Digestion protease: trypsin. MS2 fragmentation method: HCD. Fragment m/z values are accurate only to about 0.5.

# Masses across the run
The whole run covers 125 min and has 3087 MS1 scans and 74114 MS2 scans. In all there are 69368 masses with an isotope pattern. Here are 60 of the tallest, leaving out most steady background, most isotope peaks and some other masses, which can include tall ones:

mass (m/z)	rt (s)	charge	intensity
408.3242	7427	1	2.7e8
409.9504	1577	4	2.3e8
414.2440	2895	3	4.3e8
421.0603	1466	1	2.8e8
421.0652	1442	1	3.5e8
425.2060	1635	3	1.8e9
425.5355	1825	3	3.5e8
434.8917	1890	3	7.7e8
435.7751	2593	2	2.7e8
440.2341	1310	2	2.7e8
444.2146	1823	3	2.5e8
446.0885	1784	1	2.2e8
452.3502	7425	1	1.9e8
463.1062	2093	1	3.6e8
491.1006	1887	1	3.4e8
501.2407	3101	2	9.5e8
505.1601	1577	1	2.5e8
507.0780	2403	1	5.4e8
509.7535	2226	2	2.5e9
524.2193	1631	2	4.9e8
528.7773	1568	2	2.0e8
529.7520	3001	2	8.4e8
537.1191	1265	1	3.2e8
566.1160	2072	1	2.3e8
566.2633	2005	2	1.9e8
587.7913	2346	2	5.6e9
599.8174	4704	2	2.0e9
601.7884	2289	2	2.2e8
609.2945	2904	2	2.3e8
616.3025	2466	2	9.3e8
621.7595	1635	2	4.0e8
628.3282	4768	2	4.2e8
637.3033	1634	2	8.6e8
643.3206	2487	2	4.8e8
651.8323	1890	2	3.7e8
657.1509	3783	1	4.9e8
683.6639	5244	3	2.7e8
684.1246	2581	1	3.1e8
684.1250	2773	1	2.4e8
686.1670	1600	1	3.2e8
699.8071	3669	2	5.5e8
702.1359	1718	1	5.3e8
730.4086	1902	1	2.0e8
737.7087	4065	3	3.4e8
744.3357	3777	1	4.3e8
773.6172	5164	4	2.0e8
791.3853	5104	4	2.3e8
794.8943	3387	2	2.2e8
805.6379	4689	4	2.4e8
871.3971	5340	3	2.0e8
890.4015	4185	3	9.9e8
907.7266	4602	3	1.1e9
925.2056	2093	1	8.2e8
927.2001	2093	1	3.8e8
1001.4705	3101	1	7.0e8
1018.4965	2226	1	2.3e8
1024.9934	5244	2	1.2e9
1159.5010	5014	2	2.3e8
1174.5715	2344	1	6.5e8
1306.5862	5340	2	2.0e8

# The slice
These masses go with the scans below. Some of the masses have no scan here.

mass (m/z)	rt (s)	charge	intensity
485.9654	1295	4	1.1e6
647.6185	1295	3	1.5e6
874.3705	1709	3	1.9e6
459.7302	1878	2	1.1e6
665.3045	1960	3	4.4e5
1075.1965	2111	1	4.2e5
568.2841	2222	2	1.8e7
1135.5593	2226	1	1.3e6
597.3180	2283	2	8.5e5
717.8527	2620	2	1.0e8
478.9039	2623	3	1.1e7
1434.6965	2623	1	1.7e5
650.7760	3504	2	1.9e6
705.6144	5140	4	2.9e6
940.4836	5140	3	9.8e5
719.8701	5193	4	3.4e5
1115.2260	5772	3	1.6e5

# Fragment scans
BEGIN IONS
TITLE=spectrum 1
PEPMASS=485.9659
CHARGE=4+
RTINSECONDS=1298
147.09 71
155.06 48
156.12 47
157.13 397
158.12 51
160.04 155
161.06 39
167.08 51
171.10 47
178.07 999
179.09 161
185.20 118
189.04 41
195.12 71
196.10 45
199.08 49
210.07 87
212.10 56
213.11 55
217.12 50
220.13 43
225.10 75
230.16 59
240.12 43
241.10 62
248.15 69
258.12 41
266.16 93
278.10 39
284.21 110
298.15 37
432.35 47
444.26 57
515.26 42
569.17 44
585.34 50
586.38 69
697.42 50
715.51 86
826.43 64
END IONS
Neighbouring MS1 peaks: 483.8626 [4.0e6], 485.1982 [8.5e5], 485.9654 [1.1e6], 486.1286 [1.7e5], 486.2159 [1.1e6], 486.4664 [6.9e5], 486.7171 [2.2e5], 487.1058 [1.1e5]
Peptide call: AIQETDDTSHQEAAC[Carbamidomethyl]HK (90%)
Peaks accounted for: 157.13 [a(2)], 185.20 [b(2)], 284.21 [y(2)], 266.16 [y(2)-18], 715.51 [y(6)], 147.09 [y(1)], 586.38 [y(5)], 826.43 [y(7)-17], 444.26 [y(3)], 697.42 [y(6)-18], 515.26 [y(4)]

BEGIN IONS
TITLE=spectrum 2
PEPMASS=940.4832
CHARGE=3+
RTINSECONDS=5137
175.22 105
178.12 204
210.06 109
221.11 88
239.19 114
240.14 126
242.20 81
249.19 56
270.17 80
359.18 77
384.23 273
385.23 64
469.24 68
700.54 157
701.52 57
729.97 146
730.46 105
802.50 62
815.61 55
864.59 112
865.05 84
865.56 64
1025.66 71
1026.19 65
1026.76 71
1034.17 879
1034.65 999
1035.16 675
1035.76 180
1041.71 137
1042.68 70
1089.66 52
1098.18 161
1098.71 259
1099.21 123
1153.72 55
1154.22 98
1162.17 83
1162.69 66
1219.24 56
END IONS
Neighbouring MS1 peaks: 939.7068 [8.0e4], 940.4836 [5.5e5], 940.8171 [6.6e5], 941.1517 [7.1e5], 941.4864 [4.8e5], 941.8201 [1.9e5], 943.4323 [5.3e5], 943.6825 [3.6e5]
Peptide call: YGYLQKPLEGPDNFRPEDVIEALR (99%)
Peaks accounted for: 1034.17 [y(18)(2+)], 384.23 [b(3)], 1098.18 [y(19)(2+)], 700.54 [y(6)], 1041.71 [y(9)], 864.59 [y(15)(2+)], 175.22 [y(1)], 221.11 [b(2)], 1162.17 [y(20)(2+)], 270.17 [y(2)-18], 359.18 [y(3)], 1042.68 [y(9) isotope], 469.24 [a(4)], 385.23 [b(3) isotope], 701.52 [y(6) isotope], 249.19 [b(4)(2+)], 815.61 [y(7)]

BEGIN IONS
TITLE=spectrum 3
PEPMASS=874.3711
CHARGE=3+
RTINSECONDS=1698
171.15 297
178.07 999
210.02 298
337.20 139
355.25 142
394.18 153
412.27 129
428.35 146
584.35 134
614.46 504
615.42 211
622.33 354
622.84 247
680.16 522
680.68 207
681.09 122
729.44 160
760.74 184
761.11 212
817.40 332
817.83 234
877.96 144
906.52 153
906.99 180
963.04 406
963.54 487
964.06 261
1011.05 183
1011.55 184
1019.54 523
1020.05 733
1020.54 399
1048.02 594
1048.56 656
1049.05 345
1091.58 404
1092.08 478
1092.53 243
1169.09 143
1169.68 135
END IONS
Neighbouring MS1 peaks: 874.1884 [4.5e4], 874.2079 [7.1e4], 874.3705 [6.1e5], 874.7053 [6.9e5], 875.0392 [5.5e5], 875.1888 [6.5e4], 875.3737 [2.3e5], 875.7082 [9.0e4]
Peptide call: GDP[Oxidation]GPSGP[Oxidation]P[Oxidation]GPP[Oxidation]GEDGERGDDGEVGPR (30%)
Peaks accounted for: 1048.02 [y(21)(2+)], 1019.54 [y(20)(2+)], 680.16 [y(13)(2+) or y(20)(3+)], 614.46 [y(6)], 963.04 [y(19)(2+)], 1091.58 [y(22)(2+)], 622.33 [y(12)(2+)], 817.40 [y(25)(3+)], 615.42 [y(6) isotope], 760.74 [y(23)(3+)], 729.44 [y(7)], 906.52 [y(18)(2+)], 428.35 [y(4)], 877.96 [y(17)(2+)], 584.35 [b(7)], 412.27 [a(5)]

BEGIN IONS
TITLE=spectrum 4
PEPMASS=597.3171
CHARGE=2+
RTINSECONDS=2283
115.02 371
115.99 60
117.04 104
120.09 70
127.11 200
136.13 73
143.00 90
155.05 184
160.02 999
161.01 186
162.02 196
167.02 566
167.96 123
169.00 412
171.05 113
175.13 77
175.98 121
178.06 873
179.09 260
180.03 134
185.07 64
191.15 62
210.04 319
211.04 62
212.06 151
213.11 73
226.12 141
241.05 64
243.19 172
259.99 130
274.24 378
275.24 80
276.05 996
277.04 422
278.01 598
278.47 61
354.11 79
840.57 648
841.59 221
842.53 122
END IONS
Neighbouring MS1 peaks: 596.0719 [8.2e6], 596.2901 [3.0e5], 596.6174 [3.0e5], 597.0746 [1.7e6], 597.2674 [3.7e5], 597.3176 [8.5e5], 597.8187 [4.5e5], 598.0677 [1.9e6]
Peptide call: GPAQPGSPIDVR (90%)
Peaks accounted for: 840.57 [y(8)], 274.24 [y(2)], 841.59 [y(8) isotope], 127.11 [a(2)], 155.05 [b(2)], 226.12 [b(3)], 354.11 [b(4)], 175.13 [y(1)]

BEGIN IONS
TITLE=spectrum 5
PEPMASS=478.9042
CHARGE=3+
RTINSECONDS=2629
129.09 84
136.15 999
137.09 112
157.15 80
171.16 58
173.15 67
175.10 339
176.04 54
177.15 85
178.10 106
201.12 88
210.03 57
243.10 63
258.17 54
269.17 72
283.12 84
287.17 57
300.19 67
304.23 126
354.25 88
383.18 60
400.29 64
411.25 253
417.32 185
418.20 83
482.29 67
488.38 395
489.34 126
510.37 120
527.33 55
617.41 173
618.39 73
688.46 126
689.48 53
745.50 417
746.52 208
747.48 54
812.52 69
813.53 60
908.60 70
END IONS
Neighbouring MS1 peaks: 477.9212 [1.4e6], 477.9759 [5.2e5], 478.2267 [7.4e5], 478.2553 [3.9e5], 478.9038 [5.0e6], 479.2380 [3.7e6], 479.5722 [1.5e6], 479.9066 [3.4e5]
Peptide call: VGGNAGAYGAEALER (99%)
Peaks accounted for: 136.15 [immonium Y], 745.50 [y(7)], 488.38 [y(4)], 175.10 [y(1)], 746.52 [y(7) isotope], 417.32 [y(3)], 617.41 [y(5)], 489.34 [y(4) isotope], 688.46 [y(6)], 304.23 [y(2)], 129.09 [a(2)], 618.39 [y(5) isotope], 908.60 [y(8)], 400.29 [y(3)-17], 287.17 [y(2)-17], 527.33 [b(7)], 689.48 [y(6) isotope]

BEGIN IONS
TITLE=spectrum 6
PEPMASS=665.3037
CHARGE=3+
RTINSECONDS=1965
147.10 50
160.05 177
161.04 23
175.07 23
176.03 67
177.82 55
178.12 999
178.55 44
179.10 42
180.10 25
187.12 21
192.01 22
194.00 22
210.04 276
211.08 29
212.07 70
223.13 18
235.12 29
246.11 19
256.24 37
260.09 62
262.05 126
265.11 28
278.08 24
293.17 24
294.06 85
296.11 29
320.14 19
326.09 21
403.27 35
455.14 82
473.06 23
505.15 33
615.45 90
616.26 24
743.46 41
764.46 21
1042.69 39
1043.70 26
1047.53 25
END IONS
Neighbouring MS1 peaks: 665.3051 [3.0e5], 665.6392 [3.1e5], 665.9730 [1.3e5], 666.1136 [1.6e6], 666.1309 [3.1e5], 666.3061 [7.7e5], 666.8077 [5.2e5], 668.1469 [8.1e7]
Peptide call: SSYEDGPSEGLEKPDGQAK (90%)
Peaks accounted for: 615.45 [y(6)], 743.46 [y(7)], 1042.69 [y(10)], 403.27 [y(4)], 505.15 [b(10)(2+)], 1043.70 [y(10) isotope], 616.26 [y(6) isotope], 175.07 [b(2)], 764.46 [y(15)(2+)], 320.14 [b(3)-18]

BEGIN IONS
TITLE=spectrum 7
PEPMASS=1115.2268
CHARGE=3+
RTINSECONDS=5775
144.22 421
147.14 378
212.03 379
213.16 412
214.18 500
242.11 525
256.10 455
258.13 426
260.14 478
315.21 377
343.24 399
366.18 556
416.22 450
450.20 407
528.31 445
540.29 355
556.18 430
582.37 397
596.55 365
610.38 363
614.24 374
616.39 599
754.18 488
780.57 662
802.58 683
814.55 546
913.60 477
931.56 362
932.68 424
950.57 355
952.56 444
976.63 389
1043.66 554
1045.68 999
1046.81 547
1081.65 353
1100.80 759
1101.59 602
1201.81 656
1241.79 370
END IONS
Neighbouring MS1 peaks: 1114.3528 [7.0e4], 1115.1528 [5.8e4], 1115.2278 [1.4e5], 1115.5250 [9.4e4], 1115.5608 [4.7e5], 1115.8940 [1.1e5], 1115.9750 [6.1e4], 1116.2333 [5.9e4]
Peptide call: LAGGNDVGIFIAGIQEGTSADQEGLQEGDQILK (35%); or LAGGNDVGIFVAGIQEGTSAEQEGLQEGDQILK (25%); or LAGGNDVGLFVAGIQEGTSAEQEGLQEGDQILK (25%)
Peaks accounted for under the best match: 1100.80 [y(10)], 802.58 [y(7)], 616.39 [y(5)], 1043.66 [y(9)], 242.11 [b(3) or y(2)-18], 214.18 [a(3)], 260.14 [y(2)], 528.31 [b(6)], 147.14 [y(1)]

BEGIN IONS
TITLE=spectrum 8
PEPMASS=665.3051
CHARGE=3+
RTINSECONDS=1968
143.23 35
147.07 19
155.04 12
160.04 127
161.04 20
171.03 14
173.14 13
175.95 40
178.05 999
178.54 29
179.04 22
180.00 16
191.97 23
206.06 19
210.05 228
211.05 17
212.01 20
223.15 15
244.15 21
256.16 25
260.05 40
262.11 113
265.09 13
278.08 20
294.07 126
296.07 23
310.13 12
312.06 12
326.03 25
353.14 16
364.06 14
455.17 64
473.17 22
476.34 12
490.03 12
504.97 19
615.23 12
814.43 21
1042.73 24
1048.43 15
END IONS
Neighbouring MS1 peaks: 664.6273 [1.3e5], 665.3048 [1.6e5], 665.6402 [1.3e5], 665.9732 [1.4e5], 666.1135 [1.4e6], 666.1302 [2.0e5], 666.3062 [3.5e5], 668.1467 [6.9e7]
Peptide call: SSYEDGPSEGLEKPDGQAK (60%); or PNSSSTSKFSPMSYSQMK (5%)
Peaks accounted for under the best match: 1042.73 [y(10)]

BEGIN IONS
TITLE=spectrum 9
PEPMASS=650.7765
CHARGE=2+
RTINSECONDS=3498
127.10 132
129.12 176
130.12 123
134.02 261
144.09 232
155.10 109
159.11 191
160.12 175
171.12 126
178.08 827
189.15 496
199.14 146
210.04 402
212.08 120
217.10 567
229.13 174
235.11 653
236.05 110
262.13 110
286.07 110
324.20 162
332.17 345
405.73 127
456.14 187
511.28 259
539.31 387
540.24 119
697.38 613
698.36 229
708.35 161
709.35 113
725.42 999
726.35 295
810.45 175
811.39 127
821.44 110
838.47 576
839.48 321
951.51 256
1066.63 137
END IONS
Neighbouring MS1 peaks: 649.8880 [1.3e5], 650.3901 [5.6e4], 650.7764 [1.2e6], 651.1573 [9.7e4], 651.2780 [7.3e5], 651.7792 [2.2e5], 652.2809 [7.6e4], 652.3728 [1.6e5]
Peptide call: GNDDHWIIDTD (99%)
Peaks accounted for: 725.42 [b(6)], 235.11 [y(2)], 838.47 [b(7)], 539.31 [b(5)], 332.17 [y(3)-18], 839.48 [b(7) isotope], 726.35 [b(6) isotope], 134.02 [y(1)], 511.28 [a(5)], 951.51 [b(8)], 144.09 [a(2)], 159.11 [immonium W], 810.45 [a(7)], 708.35 [b(6)-17], 1066.63 [b(9)], 540.24 [b(5) isotope], 821.44 [b(7)-17], 155.10 [b(2)-17]

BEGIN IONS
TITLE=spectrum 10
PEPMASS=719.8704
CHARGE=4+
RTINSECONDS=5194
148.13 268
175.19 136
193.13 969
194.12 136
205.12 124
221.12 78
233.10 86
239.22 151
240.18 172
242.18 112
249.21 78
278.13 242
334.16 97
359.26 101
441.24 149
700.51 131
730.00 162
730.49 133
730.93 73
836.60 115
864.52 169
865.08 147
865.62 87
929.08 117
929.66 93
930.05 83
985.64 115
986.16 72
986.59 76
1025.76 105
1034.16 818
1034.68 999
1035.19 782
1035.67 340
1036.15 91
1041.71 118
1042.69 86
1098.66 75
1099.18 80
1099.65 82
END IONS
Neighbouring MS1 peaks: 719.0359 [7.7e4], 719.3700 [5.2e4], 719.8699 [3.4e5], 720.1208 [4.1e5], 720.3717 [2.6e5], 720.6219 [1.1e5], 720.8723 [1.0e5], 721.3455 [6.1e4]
Compared with scan 2, the neutral mass is about 57.02 Da heavier. The peaks in common include that scan's y(1), y(3), y(6), y(9), y(15)(2+) and y(18)(2+). Moved by the same mass: that scan's b(2) to 278.13, b(3) to 441.24.
Peptide call: [Carbamidomethyl]-YGYLQKPLEGPDNFRPEDVIEALR (85%)
Peaks accounted for: 193.13 [a(1)], 1034.16 [y(18)(2+)], 278.13 [b(2)], 864.52 [y(15)(2+)], 730.00 [y(12)(2+)], 441.24 [b(3)], 175.19 [y(1)], 700.51 [y(6)], 1041.71 [y(9)], 929.08 [y(16)(2+)], 985.64 [y(17)(2+)], 359.26 [y(3)], 1042.69 [y(9) isotope], 221.12 [b(1)]

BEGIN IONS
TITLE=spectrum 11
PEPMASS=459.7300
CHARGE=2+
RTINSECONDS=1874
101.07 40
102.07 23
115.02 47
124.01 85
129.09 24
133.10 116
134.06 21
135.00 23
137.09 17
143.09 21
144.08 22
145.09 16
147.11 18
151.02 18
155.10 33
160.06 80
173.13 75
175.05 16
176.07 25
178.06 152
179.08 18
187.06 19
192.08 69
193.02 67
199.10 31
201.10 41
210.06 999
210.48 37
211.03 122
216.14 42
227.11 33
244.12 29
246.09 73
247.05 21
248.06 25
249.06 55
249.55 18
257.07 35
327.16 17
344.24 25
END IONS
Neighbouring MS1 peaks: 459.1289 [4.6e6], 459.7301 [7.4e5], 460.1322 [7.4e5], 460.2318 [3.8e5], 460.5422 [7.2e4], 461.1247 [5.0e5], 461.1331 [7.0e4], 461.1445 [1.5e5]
Peptide call: unassigned

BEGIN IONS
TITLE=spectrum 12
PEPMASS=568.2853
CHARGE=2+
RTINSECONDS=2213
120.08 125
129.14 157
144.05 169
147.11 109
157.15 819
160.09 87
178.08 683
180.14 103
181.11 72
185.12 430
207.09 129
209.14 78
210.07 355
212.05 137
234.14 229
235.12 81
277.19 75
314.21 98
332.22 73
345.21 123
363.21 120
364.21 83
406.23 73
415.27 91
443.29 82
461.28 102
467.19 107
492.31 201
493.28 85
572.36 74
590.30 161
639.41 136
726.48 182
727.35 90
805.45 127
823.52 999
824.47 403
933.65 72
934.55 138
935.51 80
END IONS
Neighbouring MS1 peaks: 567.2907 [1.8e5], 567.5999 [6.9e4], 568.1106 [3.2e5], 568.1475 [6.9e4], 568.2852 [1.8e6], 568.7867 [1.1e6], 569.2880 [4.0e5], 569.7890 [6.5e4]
Peptide call: ALQPSFEESK (99%)
Peaks accounted for: 823.52 [y(7)], 157.15 [a(2)], 185.12 [b(2)], 824.47 [y(7) isotope], 234.14 [y(2)], 492.31 [y(4)], 726.48 [y(6)], 129.14 [y(1)-18], 934.55 [y(8)-17], 639.41 [y(5)], 805.45 [y(7)-18], 120.08 [immonium F], 345.21 [y(3)-18], 363.21 [y(3)], 147.11 [y(1)], 727.35 [y(6) isotope], 493.28 [y(4) isotope], 935.51 [y(8)-17 isotope], 933.65 [y(8)-18]

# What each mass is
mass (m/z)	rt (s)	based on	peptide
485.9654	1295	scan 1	AIQETDDTSHQEAAC[Carbamidomethyl]HK
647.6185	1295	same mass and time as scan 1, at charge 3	AIQETDDTSHQEAAC[Carbamidomethyl]HK
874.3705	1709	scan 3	GDP[Oxidation]GPSGP[Oxidation]P[Oxidation]GPP[Oxidation]GEDGERGDDGEVGPR (only a guess)
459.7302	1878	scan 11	not assigned
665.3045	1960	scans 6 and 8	SSYEDGPSEGLEKPDGQAK
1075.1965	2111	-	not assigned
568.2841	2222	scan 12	ALQPSFEESK
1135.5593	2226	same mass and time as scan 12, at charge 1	ALQPSFEESK
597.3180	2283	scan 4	GPAQPGSPIDVR
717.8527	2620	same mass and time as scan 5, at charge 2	VGGNAGAYGAEALER
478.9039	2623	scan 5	VGGNAGAYGAEALER
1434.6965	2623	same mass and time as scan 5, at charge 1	VGGNAGAYGAEALER
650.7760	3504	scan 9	GNDDHWIIDTD
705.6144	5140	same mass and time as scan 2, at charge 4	YGYLQKPLEGPDNFRPEDVIEALR
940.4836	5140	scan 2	YGYLQKPLEGPDNFRPEDVIEALR
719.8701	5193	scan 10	[Carbamidomethyl]-YGYLQKPLEGPDNFRPEDVIEALR
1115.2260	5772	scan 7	LAGGNDVGIFIAGIQEGTSADQEGLQEGDQILK (only a guess)